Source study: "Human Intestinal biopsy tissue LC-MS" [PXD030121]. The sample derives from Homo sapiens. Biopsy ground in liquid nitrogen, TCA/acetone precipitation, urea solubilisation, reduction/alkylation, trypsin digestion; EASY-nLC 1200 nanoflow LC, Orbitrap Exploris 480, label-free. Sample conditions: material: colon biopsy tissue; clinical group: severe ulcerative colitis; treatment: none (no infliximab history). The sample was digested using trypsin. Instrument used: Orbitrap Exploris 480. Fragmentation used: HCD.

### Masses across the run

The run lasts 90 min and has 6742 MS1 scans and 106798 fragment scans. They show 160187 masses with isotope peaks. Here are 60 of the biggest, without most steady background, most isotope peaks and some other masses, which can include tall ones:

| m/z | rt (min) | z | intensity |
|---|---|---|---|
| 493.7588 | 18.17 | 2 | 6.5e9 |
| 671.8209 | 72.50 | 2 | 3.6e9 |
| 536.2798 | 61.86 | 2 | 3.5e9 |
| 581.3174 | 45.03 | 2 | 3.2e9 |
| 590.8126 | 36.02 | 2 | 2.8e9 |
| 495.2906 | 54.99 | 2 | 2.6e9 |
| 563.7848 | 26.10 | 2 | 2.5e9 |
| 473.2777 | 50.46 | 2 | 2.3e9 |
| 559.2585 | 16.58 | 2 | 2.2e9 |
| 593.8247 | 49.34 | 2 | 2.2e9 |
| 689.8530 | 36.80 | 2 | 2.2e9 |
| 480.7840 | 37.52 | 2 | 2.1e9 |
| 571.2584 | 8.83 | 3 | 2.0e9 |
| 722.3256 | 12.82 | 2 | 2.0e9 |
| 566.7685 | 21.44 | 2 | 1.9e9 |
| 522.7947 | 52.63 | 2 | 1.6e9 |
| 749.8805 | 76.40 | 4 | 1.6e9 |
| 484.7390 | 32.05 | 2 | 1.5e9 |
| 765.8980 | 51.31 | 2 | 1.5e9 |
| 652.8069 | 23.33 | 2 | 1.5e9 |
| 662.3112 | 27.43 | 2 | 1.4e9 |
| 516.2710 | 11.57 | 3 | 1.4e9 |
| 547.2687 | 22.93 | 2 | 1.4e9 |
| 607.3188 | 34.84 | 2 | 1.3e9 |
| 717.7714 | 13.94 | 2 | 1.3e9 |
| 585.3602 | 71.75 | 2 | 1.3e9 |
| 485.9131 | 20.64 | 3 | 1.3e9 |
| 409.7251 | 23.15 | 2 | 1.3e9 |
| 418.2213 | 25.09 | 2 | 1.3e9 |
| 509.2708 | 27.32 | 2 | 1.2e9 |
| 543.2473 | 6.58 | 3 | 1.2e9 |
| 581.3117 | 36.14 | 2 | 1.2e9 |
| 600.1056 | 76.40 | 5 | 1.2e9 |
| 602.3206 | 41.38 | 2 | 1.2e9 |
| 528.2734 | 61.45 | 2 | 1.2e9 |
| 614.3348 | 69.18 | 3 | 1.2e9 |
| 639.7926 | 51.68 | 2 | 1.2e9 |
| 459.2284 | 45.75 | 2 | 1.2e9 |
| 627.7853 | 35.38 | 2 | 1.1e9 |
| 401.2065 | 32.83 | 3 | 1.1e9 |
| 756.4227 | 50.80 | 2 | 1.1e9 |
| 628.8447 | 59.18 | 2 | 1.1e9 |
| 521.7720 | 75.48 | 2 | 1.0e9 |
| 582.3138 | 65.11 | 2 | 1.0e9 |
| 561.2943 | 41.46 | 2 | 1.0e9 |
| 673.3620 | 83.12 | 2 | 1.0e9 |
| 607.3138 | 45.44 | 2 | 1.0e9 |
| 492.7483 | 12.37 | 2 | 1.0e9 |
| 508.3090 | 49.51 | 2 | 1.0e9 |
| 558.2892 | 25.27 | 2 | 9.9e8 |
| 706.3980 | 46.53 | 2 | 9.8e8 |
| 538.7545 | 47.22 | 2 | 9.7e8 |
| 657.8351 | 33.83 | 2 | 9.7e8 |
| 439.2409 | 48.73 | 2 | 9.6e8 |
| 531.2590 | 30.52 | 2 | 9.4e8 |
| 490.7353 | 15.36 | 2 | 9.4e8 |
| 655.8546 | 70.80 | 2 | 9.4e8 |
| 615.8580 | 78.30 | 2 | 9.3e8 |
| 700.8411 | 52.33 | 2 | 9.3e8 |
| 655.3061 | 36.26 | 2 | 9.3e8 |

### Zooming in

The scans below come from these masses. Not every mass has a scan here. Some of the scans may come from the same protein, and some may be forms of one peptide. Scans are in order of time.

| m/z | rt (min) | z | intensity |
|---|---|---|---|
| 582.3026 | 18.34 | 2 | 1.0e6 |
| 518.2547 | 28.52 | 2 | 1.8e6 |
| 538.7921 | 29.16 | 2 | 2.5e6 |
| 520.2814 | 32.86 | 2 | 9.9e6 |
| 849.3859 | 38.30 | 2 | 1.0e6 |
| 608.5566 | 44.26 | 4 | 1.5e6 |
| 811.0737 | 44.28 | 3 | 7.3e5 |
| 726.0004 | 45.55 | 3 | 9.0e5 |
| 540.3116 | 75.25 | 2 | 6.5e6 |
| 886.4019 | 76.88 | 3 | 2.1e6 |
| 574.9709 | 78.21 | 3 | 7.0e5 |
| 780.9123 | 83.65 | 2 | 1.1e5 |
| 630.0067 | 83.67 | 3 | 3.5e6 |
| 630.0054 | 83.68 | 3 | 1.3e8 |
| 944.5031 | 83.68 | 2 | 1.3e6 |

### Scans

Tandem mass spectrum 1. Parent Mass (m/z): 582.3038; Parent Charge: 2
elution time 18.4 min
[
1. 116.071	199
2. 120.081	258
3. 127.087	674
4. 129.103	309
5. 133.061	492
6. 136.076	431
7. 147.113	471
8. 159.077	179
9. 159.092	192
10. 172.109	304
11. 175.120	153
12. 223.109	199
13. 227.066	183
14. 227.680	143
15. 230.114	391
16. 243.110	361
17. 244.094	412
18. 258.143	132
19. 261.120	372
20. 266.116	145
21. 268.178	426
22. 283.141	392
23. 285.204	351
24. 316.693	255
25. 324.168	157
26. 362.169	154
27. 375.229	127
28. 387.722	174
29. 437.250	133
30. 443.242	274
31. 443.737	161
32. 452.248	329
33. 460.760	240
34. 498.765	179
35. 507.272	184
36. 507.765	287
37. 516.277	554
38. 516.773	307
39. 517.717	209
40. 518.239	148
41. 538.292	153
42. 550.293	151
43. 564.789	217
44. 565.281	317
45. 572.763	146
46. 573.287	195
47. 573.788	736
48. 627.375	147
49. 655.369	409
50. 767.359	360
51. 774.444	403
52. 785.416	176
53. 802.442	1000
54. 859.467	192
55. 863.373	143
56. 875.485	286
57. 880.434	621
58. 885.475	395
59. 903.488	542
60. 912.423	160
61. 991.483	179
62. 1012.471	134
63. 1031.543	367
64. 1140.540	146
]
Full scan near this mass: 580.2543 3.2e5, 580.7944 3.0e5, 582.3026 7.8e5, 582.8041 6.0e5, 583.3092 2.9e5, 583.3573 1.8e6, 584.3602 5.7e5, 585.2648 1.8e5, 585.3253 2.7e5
Top hit: KRPSWFTQN
Probability: 99%
From: Large ribosomal subunit protein bL32m (MRPL32, Q9BYC8)
Peak identities:
  133.06 y1
  261.12 y2
  362.17 y3
  285.20 b2
  655.37 b5
  802.44 b6
  903.49 b7
  452.25 b7++
  1031.54 b8
  516.28 b8++
  243.11 y2-H2O
  244.09 y2-NH3
  268.18 b2-NH3
  785.42 b6-NH3
  885.48 b7-H2O
  443.24 b7-H2O++
  443.74 b7-NH3++
  507.27 b8-H2O++
  507.77 b8-NH3++
  627.38 a5
  774.44 a6
  573.79 parent-NH3++
  230.11 internal TQ
  518.24 internal PSWF
  120.08 imm F
  159.09 imm W

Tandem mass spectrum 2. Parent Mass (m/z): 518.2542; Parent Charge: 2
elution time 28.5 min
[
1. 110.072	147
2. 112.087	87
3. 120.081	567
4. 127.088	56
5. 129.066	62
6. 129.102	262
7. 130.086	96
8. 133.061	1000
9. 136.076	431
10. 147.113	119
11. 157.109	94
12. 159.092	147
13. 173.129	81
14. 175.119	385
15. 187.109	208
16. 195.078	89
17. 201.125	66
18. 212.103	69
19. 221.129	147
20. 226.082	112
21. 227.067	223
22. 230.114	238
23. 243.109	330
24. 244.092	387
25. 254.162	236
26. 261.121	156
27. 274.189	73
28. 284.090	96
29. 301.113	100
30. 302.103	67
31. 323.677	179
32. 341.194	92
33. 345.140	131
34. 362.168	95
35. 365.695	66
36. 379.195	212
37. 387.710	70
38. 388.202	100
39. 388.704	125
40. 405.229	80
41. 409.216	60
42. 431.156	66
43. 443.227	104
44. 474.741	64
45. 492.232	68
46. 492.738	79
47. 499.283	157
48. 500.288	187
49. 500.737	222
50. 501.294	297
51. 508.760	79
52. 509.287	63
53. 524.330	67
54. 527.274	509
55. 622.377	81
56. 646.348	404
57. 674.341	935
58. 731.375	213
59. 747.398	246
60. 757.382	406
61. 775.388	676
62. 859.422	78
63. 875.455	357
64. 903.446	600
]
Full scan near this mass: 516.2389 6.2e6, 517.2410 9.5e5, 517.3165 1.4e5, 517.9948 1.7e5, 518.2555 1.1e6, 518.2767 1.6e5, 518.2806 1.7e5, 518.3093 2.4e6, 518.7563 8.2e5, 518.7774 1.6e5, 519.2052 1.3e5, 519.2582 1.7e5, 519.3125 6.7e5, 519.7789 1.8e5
Against scan 1, the neutral mass is about 128.10 Da lighter. The peaks in common include that scan's y1, y2 and y3. Shifted by that mass, divided by the ion's charge: scan 1's b5 to 527.27 (b4 here), b6 to 674.34 (b5 here), b7 to 775.39 (b6 here), b7++ to 388.20 (b6++ here), b8 to 903.45 (b7 here).
Top hit: RPSWFTQN
Probability: 99%
From: Large ribosomal subunit protein bL32m (MRPL32, Q9BYC8)
Peak identities:
  133.06 y1
  261.12 y2
  362.17 y3
  254.16 b2
  341.19 b3
  527.27 b4
  674.34 b5
  775.39 b6
  388.20 b6++
  903.45 b7
  243.11 y2-H2O
  244.09 y2-NH3
  345.14 y3-NH3
  757.38 b6-H2O
  379.20 b6-H2O++
  443.23 b7-H2O++
  646.35 a5
  747.40 a6
  875.46 a7
  212.10 internal TQ-H2O
  230.11 internal TQ
  112.09 imm R-NH3
  120.08 imm F
  159.09 imm W

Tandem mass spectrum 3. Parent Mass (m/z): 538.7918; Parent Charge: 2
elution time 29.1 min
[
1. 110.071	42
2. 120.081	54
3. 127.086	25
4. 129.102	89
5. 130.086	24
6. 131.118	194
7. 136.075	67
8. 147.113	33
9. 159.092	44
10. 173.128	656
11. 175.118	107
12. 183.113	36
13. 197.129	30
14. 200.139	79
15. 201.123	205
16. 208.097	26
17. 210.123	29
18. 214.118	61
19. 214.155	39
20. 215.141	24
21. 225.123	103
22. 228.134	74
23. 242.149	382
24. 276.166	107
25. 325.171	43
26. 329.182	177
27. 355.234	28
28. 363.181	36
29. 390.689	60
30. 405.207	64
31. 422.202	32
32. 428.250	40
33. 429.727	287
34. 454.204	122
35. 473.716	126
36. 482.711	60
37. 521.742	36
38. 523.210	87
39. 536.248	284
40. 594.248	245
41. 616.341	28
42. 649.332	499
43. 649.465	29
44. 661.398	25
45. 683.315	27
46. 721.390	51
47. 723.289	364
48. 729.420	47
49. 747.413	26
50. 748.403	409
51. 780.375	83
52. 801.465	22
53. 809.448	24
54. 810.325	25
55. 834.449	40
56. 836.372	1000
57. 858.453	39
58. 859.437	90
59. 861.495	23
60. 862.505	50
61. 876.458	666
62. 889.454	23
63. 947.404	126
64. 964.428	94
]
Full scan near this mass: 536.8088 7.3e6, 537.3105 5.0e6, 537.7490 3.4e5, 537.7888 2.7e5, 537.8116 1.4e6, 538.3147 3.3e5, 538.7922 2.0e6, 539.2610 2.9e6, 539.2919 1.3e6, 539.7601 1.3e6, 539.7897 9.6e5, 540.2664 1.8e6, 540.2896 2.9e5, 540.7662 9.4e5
Top hit: TVQVIMETR
Probability: 99%
From: 1-phosphatidylinositol 4,5-bisphosphate phosphodiesterase gamma-2 (PLCG2, P16885)
Peak identities:
  175.12 y1
  276.17 y2
  405.21 y3
  536.25 y4
  649.33 y5
  325.17 y5++
  748.40 y6
  876.46 y7
  201.12 b2
  329.18 b3
  428.25 b4
  858.45 y7-H2O
  859.44 y7-NH3
  429.73 y7-H2O++
  183.11 b2-H2O
  173.13 a2
  200.14 internal VQ-CO
  228.13 internal VQ
Another precursor seems to contribute: LQLEAC(+57.02)GMR/2 at m/z 539.26, with b2 242.15, b3 355.23, y3 363.18, y4 523.21, y5 594.25, y6 723.29, y7 836.37, y8 964.43

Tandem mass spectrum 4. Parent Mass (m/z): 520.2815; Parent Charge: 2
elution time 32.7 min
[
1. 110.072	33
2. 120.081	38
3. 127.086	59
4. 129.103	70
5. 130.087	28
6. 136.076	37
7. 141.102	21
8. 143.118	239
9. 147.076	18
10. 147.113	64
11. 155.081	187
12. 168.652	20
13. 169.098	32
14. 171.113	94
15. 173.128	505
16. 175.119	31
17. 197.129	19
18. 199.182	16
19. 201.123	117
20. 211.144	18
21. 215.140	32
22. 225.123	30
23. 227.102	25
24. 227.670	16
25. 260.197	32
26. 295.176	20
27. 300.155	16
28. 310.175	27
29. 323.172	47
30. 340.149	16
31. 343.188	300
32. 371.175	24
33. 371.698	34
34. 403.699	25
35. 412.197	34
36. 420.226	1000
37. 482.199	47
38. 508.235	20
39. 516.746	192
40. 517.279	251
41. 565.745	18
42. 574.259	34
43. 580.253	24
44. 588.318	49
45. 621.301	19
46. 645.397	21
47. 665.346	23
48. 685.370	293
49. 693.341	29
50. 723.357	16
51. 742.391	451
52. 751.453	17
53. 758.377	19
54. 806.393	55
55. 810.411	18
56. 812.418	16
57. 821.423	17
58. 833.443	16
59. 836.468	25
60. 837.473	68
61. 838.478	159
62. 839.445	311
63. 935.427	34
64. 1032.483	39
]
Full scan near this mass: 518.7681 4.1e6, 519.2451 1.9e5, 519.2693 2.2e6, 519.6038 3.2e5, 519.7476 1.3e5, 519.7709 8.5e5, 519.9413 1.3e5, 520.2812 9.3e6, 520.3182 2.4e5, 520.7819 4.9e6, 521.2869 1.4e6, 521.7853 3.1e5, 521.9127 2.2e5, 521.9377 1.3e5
Top hit: SLPGPAPC(+57.02)LK
Probability: 99%
From: AMP deaminase 2 (AMPD2, Q01433)
Peak identities:
  147.11 y1
  260.20 y2
  420.23 y3
  517.28 y4
  588.32 y5
  685.37 y6
  343.19 y6++
  742.39 y7
  371.70 y7++
  839.45 y8
  201.12 b2
  129.10 y1-H2O
  130.09 y1-NH3
  173.13 a2
  127.09 internal PG-CO
  141.10 internal PA-CO
  155.08 internal PG
  169.10 internal PA
  211.14 internal LP
  323.17 internal PGPA
  371.18 internal PC(+57.02)L
  580.25 internal PGPAPC(+57.02)

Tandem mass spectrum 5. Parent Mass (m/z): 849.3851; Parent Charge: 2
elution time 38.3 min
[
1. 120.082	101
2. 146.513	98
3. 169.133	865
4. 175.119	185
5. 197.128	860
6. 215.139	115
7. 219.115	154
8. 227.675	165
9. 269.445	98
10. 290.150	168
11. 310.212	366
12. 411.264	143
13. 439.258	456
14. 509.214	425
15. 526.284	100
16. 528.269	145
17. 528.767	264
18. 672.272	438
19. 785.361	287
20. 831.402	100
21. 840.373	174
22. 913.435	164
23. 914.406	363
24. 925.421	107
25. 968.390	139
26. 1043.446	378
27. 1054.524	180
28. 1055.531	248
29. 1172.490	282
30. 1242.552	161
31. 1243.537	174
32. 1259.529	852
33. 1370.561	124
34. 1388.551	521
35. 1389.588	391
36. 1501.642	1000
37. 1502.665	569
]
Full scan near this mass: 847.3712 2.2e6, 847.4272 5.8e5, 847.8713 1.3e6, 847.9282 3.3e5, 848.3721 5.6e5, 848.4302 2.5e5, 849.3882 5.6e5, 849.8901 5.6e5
Top hit: PVLESEEELYSSC(+57.02)R
Probability: 99%
From: 1-phosphatidylinositol 4,5-bisphosphate phosphodiesterase gamma-2 (PLCG2, P16885)
Peak identities:
  175.12 y1
  509.21 y4
  672.27 y5
  785.36 y6
  914.41 y7
  1043.45 y8
  1172.49 y9
  1259.53 y10
  1388.55 y11
  1501.64 y12
  197.13 b2
  310.21 b3
  439.26 b4
  526.28 b5
  1370.56 y11-H2O
  169.13 a2
  840.37 parent-H2O++

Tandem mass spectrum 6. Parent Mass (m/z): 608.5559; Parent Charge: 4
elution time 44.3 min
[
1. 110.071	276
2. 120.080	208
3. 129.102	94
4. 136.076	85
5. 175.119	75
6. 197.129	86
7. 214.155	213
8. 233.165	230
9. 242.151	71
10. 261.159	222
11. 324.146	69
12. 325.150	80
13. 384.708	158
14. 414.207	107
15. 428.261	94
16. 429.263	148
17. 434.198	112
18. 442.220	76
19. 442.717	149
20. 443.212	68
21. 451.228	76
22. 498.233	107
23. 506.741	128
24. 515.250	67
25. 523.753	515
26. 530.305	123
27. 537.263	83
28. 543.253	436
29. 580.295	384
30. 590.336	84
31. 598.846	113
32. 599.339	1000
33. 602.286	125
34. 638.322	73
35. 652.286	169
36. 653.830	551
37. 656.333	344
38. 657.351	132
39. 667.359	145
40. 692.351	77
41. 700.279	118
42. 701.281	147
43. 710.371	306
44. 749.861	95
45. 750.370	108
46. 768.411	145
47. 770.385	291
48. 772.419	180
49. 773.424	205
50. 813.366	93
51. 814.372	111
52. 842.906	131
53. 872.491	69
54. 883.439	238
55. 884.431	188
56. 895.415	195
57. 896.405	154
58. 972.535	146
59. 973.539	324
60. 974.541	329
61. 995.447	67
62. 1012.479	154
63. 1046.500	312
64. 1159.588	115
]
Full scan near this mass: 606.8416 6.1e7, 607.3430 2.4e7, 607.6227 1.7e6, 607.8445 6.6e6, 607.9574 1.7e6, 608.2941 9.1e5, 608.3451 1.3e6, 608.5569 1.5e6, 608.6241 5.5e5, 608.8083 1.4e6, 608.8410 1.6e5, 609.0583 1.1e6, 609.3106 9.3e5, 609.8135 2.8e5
Top hit: RQEELNNQLFLYDTHQNLR
Probability: 99%
From: 1-phosphatidylinositol 4,5-bisphosphate phosphodiesterase gamma-2 (PLCG2, P16885)
Peak identities:
  175.12 y1
  530.31 y4
  667.36 y5
  768.41 y6
  384.71 y6++
  883.44 y7
  442.22 y7++
  1046.50 y8
  523.75 y8++
  1159.59 y9
  580.30 y9++
  653.83 y10++
  710.37 y11++
  414.21 b3
  543.25 b4
  656.33 b5
  770.39 b6
  884.43 b7
  442.72 b7++
  1012.48 b8
  506.74 b8++
  515.25 y8-NH3++
  638.32 b5-H2O
  434.20 b7-NH3++
  995.45 b8-NH3
  498.23 b8-NH3++
  214.16 internal QL-CO
  233.17 internal LF-CO
  242.15 internal QL
  261.16 internal LF
  110.07 imm H
  120.08 imm F
  136.08 imm Y

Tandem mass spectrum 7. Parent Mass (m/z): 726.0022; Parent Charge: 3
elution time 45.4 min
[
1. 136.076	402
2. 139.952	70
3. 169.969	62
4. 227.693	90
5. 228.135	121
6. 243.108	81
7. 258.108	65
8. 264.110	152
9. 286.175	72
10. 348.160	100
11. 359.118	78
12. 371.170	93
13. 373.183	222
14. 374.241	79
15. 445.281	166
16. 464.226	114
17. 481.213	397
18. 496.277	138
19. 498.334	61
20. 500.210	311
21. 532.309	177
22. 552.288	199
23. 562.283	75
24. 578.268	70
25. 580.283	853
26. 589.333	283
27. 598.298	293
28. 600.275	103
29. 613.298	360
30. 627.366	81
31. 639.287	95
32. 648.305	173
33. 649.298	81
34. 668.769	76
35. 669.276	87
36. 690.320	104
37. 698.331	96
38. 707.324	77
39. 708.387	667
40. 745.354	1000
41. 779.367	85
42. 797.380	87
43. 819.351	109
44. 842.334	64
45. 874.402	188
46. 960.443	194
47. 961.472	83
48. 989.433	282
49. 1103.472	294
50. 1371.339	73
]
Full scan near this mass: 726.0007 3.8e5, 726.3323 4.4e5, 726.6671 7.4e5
Top hit: NQQEIPSYLNDEPPEGSMK
Probability: 99%
From: Transmembrane protein 263 (TMEM263, Q8WUH6)
Peak identities:
  648.31 y6
  745.35 y7
  373.18 y7++
  874.40 y8
  989.43 y9
  1103.47 y10
  690.32 y12++
  243.11 b2
  371.17 b3
  500.21 b4
  613.30 b5
  797.38 b7
  960.44 b8
  348.16 y3-NH3
  600.28 y11-NH3++
  779.37 b7-H2O
  228.14 internal LN
  258.11 internal QE
  359.12 internal NDE
  136.08 imm Y

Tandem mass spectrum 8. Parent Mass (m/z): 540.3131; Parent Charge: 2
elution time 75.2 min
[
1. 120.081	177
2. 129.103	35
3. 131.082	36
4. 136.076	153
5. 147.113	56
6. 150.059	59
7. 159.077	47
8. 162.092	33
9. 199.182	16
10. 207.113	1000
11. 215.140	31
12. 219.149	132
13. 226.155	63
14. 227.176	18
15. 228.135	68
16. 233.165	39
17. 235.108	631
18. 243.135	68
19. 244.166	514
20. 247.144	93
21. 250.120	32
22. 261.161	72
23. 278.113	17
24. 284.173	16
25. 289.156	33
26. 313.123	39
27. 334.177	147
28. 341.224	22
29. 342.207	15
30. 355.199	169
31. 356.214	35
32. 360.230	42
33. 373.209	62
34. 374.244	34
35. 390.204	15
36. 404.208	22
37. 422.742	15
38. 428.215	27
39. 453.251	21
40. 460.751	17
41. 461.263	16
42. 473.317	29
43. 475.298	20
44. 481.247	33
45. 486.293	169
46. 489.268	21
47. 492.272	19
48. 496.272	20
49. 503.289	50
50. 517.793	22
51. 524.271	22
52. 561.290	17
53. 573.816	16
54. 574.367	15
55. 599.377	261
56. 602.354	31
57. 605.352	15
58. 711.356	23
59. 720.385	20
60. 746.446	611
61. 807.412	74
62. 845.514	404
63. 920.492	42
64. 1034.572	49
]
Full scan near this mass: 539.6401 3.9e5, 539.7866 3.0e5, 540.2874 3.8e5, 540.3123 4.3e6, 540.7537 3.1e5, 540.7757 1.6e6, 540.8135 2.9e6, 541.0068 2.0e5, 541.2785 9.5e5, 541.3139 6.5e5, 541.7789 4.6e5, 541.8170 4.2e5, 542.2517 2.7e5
Top hit: SFVFILEPK
Probability: 99%
From: 1-phosphatidylinositol 4,5-bisphosphate phosphodiesterase gamma-2 (PLCG2, P16885)
Peak identities:
  147.11 y1
  244.17 y2
  373.21 y3
  486.29 y4
  599.38 y5
  746.45 y6
  845.51 y7
  235.11 b2
  334.18 b3
  481.25 b4
  129.10 y1-H2O
  226.16 y2-H2O
  355.20 y3-H2O
  207.11 a2
  453.25 a4
  199.18 internal IL-CO
  215.14 internal LE-CO
  219.15 internal FV-CO
  227.18 internal IL
  233.17 internal FI-CO
  243.14 internal LE
  247.14 internal FV
  261.16 internal FI
  360.23 internal VFI
  374.24 internal FIL
  503.29 internal FILE
  120.08 imm F

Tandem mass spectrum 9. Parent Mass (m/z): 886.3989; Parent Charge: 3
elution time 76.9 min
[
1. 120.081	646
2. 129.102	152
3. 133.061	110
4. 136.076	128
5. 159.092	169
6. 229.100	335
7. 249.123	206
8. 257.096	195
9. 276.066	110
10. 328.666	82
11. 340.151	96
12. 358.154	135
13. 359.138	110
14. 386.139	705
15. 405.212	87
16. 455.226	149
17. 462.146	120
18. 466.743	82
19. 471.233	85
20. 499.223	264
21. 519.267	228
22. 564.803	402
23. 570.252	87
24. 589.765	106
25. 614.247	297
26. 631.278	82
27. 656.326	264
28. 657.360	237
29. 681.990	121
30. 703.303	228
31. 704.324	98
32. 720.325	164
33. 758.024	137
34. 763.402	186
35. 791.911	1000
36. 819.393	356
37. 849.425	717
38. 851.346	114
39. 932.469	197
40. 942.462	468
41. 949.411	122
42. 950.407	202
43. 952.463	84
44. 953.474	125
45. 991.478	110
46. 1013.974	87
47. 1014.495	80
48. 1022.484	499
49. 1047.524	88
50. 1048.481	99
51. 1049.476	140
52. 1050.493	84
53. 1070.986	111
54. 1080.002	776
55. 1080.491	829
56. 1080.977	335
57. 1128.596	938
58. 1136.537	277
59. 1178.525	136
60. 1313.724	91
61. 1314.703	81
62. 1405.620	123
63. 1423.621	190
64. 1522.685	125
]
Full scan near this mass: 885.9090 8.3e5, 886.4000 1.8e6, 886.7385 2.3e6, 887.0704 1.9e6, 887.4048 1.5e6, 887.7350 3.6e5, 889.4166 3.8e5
Top hit: C(+39.99)IELDC(+57.02)WDGPDGKPVIYHGWTR
Probability: 75%
From: 1-phosphatidylinositol 4,5-bisphosphate phosphodiesterase gamma-2 (PLCG2, P16885), if the peptide is right
Peak identities:
  519.27 y4
  656.33 y5
  328.67 y5++
  819.39 y6
  932.47 y7
  466.74 y7++
  1128.60 y9
  564.80 y9++
  1313.72 y11
  657.36 y11++
  763.40 y13++
  791.91 y14++
  849.43 y15++
  942.46 y16++
  1022.48 y17++
  1080.00 y18++
  1136.54 y19++
  758.02 y19+++
  257.10 b2
  386.14 b3
  499.22 b4
  614.25 b5
  1013.97 y17-NH3++
  1070.99 y18-H2O++
  229.10 a2
  276.07 internal DC(+57.02)
  358.15 internal YHG
  359.14 internal WDG
  462.15 internal DC(+57.02)W
  471.23 internal IYHG
  136.08 imm Y
  159.09 imm W

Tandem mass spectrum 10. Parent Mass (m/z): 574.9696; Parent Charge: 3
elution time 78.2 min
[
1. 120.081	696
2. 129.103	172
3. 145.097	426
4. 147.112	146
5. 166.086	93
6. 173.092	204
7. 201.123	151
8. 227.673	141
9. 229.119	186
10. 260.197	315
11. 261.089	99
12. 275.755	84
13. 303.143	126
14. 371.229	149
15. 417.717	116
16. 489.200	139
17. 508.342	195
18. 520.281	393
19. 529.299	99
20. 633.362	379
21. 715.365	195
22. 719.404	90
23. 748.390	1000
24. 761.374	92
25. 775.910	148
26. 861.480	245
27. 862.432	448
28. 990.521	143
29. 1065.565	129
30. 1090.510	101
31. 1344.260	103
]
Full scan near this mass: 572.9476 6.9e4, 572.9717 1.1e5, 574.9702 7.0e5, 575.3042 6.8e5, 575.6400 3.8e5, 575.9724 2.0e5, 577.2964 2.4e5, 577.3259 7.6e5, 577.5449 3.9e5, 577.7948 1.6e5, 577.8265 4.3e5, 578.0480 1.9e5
Top hit: TADKIEGFLDIMEIK
Probability: 99%
From: 1-phosphatidylinositol 4,5-bisphosphate phosphodiesterase gamma-2 (PLCG2, P16885)
Peak identities:
  147.11 y1
  260.20 y2
  520.28 y4
  633.36 y5
  748.39 y6
  861.48 y7
  1065.57 y9
  775.91 y13++
  173.09 b2
  529.30 b5
  715.37 b7
  862.43 b8
  129.10 y1-H2O
  371.23 y3-H2O
  145.10 a2
  201.12 internal LD-CO
  229.12 internal LD
  261.09 internal ME
  489.20 internal DIME
  120.08 imm F

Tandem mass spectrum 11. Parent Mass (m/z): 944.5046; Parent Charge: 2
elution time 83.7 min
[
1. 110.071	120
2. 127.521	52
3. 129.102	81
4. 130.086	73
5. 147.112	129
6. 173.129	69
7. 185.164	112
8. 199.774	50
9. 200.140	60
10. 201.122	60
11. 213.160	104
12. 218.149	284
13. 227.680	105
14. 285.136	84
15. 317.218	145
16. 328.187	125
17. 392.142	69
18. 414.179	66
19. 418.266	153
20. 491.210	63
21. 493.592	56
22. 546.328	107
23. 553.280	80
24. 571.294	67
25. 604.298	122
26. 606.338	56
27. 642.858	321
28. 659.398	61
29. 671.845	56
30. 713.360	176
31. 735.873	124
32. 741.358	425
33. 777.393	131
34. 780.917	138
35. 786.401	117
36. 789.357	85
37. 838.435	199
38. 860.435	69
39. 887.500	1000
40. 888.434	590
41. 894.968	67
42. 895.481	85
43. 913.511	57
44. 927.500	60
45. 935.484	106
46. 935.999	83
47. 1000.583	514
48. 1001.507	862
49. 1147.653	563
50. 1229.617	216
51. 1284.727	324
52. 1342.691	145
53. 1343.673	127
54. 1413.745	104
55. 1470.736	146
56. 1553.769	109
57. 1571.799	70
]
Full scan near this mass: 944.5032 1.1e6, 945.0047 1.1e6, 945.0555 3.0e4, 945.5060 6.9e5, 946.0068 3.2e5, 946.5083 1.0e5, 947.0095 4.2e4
Top hit: VLDFEHFLPMLQTVAK
Probability: 99%
From: Myosin light polypeptide 6 (MYL6, P60660)
Peak identities:
  147.11 y1
  218.15 y2
  317.22 y3
  418.27 y4
  546.33 y5
  659.40 y6
  887.50 y8
  1000.58 y9
  1147.65 y10
  1284.73 y11
  642.86 y11++
  1413.75 y12
  780.92 y13++
  838.44 y14++
  894.97 y15++
  213.16 b2
  328.19 b3
  604.30 b5
  741.36 b6
  888.43 b7
  1001.51 b8
  1229.62 b10
  1342.69 b11
  671.85 b11++
  1470.74 b12
  735.87 b12++
  1571.80 b13
  786.40 b13++
  129.10 y1-H2O
  130.09 y1-NH3
  200.14 y2-H2O
  201.12 y2-NH3
  1553.77 b13-H2O
  777.39 b13-H2O++
  185.16 a2
  713.36 a6
  860.44 a7
  935.48 parent-H2O++
  936.00 parent-NH3++
  285.14 internal HF
  392.14 internal DFE
  414.18 internal FEH
  571.29 internal PMLQT
  110.07 imm H

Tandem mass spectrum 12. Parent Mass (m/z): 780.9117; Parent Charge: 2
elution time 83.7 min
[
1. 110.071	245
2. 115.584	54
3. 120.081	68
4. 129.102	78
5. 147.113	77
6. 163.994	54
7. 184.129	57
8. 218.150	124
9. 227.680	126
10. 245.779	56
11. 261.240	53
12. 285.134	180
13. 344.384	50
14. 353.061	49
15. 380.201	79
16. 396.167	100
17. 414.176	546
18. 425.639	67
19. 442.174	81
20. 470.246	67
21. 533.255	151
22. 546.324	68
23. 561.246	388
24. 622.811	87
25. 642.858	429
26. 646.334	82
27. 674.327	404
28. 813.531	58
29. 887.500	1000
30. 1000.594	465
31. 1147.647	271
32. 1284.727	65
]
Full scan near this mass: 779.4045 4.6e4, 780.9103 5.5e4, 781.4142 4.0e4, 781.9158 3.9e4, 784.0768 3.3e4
Against scan 11, this peptide measures about 327.19 Da lighter. The two peak together, so the shorter may have broken off the longer in the ion source. Recurring here: scan 11's y1, y2, y5, y8, y9, y10, y11 and y11++. Shifted by that mass, divided by the ion's charge: that scan's b6 to 414.18 (b3 here), b7 to 561.25 (b4 here), b8 to 674.33 (b5 here), b13++ to 622.81 (b10++ here).
Top hit: FEHFLPMLQTVAK
Probability: 99%
From: Myosin light polypeptide 6 (MYL6, P60660)
Peak identities:
  147.11 y1
  218.15 y2
  546.32 y5
  887.50 y8
  1000.59 y9
  1147.65 y10
  1284.73 y11
  642.86 y11++
  414.18 b3
  561.25 b4
  674.33 b5
  622.81 b10++
  129.10 y1-H2O
  396.17 b3-H2O
  646.33 a5
  285.13 internal HF
  110.07 imm H
  120.08 imm F

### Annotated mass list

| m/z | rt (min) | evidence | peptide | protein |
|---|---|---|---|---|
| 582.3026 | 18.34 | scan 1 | KRPSWFTQN | MRPL32 |
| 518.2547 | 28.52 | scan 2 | RPSWFTQN | MRPL32 |
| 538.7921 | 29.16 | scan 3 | TVQVIMETR | PLCG2 |
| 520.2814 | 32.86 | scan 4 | SLPGPAPC(+57.02)LK | AMPD2 |
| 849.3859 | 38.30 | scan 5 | PVLESEEELYSSC(+57.02)R | PLCG2 |
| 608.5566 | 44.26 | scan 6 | RQEELNNQLFLYDTHQNLR | PLCG2 |
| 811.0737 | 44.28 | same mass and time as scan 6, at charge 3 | RQEELNNQLFLYDTHQNLR | PLCG2 |
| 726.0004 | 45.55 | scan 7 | NQQEIPSYLNDEPPEGSMK | TMEM263 |
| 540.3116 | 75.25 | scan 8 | SFVFILEPK | PLCG2 |
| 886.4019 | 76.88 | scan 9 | C(+39.99)IELDC(+57.02)WDGPDGKPVIYHGWTR (uncertain) | PLCG2, if the peptide is right |
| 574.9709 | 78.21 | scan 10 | TADKIEGFLDIMEIK | PLCG2 |
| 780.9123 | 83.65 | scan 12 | FEHFLPMLQTVAK | MYL6 |
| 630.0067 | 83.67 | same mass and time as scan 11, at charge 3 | VLDFEHFLPMLQTVAK | MYL6 |
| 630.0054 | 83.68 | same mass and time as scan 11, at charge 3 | VLDFEHFLPMLQTVAK | MYL6 |
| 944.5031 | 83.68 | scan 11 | VLDFEHFLPMLQTVAK | MYL6 |

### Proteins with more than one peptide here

- Scans 1 and 2: 2 peptides of Large ribosomal subunit protein bL32m (MRPL32, Q9BYC8). These scans cover residues 180-188 of its 188 residues.
- Scans 3, 5, 6, 8 and 10: 5 peptides of 1-phosphatidylinositol 4,5-bisphosphate phosphodiesterase gamma-2 (PLCG2, P16885). These scans cover residues 42-50, 57-71, 871-879, 1188-1201 and 1206-1224 of its 1265 residues. Scan 9 may belong here too.
- Scans 11 and 12: 2 peptides of Myosin light polypeptide 6 (MYL6, P60660). These scans cover residues 64-79 of its 151 residues.